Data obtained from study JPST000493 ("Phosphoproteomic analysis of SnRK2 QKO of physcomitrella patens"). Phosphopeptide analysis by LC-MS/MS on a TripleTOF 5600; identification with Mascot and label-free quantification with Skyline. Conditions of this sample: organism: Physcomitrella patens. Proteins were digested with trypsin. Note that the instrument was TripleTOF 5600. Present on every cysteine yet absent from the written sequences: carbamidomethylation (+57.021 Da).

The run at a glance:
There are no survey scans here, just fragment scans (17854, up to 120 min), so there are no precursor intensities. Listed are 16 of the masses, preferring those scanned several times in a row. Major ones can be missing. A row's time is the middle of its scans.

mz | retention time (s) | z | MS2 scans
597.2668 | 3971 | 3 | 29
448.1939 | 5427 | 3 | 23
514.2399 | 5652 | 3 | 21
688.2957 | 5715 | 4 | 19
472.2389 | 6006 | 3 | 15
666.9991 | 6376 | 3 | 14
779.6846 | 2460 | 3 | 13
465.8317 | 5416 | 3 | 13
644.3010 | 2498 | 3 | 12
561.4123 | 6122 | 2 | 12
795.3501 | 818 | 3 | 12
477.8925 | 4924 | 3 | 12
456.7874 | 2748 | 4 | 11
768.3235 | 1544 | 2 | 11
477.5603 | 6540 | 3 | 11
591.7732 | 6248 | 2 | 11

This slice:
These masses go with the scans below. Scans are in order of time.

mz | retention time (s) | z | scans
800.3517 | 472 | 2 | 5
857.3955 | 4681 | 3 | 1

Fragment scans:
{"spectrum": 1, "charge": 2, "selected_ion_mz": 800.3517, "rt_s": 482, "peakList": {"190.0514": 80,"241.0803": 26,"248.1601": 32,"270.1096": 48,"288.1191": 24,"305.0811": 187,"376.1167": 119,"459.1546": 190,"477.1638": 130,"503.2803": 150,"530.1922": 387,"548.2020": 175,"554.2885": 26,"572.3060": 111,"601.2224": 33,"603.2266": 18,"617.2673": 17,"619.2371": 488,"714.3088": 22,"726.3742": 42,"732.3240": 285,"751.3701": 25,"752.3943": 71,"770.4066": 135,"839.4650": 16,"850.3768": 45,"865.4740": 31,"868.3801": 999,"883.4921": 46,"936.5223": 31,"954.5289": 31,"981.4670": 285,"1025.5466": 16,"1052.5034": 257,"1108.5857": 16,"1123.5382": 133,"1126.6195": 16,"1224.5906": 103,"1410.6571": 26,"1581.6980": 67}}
Matched peaks: 868.3801 y8; 619.2371 b6; 530.1922 b5-H2O; 732.3240 b7; 981.4670 y9; 1052.5034 y10; 459.1546 b4-H2O; 305.0811 b2; 548.2020 b5; 503.2803 y5; 770.4066 y8-H3PO4; 1123.5382 y11; 477.1638 b4; 376.1167 b3; 572.3060 y6-H3PO4; 1224.5906 y12; 190.0514 b1; 270.1096 int. DAT-H2O; 883.4921 y9-H3PO4; 850.3768 y8-H2O; 601.2224 b6-H2O; 248.1601 y2; 954.5289 y10-H3PO4; 1410.6571 y14; 241.0803 b2-CH4SO; 751.3701 parent-H3PO4^2; 288.1191 int. DAT; 714.3088 b7-H2O; 1126.6195 y12-H3PO4
Putative IDs:
* [Acetyl]-M[Oxidation]DATAALPTS[Phospho]PSATK, almost certain

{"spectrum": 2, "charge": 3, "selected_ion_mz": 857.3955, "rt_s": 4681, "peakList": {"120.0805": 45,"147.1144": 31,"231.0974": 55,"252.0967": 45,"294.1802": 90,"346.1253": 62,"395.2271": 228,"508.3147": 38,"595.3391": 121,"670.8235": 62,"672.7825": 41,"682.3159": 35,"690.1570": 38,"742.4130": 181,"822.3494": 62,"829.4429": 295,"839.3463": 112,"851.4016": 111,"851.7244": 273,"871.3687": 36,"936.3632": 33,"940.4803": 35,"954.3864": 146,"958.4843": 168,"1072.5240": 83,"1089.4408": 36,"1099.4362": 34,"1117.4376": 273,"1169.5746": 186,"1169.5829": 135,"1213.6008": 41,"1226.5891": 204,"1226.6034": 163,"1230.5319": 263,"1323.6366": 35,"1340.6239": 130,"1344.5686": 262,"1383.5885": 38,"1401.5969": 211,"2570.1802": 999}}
Matched peaks: 2570.1802 parent; 829.4429 y7; 1117.4376 b9; 851.7244 parent-NH3^3; 1230.5319 b10; 1344.5686 b11; 395.2271 y3; 1401.5969 b12; 742.4130 y6; 958.4843 y8; 1226.6034 y11; 954.3864 b8; 1169.5829 y10; 1340.6239 y12; 595.3391 y5; 839.3463 b7; 851.4016 parent-H2O^3; 294.1802 y2; 1072.5240 y9; 346.1253 b3; 670.8235 y12^2; 231.0974 b2; 120.0805 immonium F; 672.7825 b11^2; 1383.5885 b12-H2O; 508.3147 y4; 871.3687 b15^2; 1089.4408 a9; 940.4803 y8-H2O; 1323.6366 y12-NH3; 1099.4362 b9-H2O; 936.3632 b8-H2O; 147.1144 y1
Putative IDs:
* TEDINHEDYLNGPNESFSITFK, almost certain

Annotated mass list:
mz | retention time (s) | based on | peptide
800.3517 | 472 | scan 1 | [Acetyl]-M[Oxidation]DATAALPTS[Phospho]PSATK
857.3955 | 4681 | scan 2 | TEDINHEDYLNGPNESFSITFK